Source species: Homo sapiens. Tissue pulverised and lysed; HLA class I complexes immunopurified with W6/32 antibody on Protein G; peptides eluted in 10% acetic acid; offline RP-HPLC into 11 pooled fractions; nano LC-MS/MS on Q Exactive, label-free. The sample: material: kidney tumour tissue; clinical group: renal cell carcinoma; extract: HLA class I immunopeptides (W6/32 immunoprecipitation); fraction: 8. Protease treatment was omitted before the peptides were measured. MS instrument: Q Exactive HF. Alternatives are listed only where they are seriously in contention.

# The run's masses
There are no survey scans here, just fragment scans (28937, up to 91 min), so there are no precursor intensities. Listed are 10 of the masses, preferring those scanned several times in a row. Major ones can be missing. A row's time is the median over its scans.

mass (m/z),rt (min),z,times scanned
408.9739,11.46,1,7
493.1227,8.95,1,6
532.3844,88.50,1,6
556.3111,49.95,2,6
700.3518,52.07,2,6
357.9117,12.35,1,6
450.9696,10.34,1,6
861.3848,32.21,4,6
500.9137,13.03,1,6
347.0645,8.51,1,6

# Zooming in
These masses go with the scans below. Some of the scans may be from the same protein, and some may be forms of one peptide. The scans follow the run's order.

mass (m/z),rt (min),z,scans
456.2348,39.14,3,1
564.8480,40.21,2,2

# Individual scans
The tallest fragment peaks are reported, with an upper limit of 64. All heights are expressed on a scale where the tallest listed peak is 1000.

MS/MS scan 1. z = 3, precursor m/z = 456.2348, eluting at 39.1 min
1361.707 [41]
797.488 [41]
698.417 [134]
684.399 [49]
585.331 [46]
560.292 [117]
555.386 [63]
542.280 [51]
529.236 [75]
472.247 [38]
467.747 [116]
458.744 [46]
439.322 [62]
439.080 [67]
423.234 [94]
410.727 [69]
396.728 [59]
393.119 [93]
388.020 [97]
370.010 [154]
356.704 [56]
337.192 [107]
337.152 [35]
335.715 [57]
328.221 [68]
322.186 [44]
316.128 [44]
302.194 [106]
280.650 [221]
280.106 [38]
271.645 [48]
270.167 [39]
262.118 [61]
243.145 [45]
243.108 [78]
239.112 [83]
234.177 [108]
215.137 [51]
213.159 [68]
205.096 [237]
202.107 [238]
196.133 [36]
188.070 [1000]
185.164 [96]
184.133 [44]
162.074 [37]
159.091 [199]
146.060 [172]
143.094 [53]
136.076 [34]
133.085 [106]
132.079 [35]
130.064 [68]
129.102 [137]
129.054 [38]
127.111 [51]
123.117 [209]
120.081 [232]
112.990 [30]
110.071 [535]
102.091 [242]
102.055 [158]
Match: HTIAHLFNVEW (confident, 99%)
Ions assigned:
102.055,imm E
110.071,imm H
120.081,imm F
159.091,imm W
205.096,y1
239.112,b2
271.645,b5-18(2+)
280.650,b5(2+)
316.128,y2-18
322.186,int(IAH)
337.192,b6(2+)
410.727,b7(2+)
423.234,b4
458.744,b8-18(2+)
467.747,b8(2+)
529.236,y4-18
542.280,b5-18
560.292,b5

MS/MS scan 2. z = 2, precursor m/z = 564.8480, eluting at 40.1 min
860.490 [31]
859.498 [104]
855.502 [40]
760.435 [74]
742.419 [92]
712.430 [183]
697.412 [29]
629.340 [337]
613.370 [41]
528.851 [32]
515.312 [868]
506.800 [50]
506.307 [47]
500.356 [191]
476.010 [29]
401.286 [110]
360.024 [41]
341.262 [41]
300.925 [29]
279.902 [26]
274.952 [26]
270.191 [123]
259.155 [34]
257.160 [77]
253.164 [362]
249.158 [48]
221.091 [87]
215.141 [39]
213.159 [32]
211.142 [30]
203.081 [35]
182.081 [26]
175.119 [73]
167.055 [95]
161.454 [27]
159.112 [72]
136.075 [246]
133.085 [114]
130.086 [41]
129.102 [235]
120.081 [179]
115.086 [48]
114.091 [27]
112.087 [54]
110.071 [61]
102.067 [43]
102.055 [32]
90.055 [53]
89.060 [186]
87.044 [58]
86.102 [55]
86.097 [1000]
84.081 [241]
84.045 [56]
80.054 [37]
Match: IRFPDILRV (confident, 99%)
Ions assigned:
86.097,imm L/I
112.087,imm R-17
120.081,imm F
253.164,b2-17
257.160,y2-17
270.191,b2
500.356,y4
506.307,b8(2+)
629.340,b5
712.430,y6
742.419,b6
855.502,b7
859.498,y7

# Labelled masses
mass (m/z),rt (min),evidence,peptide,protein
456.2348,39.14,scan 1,HTIAHLFNVEW,CYBB
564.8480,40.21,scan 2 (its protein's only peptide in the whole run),IRFPDILRV,RNF139 (rests on one peptide)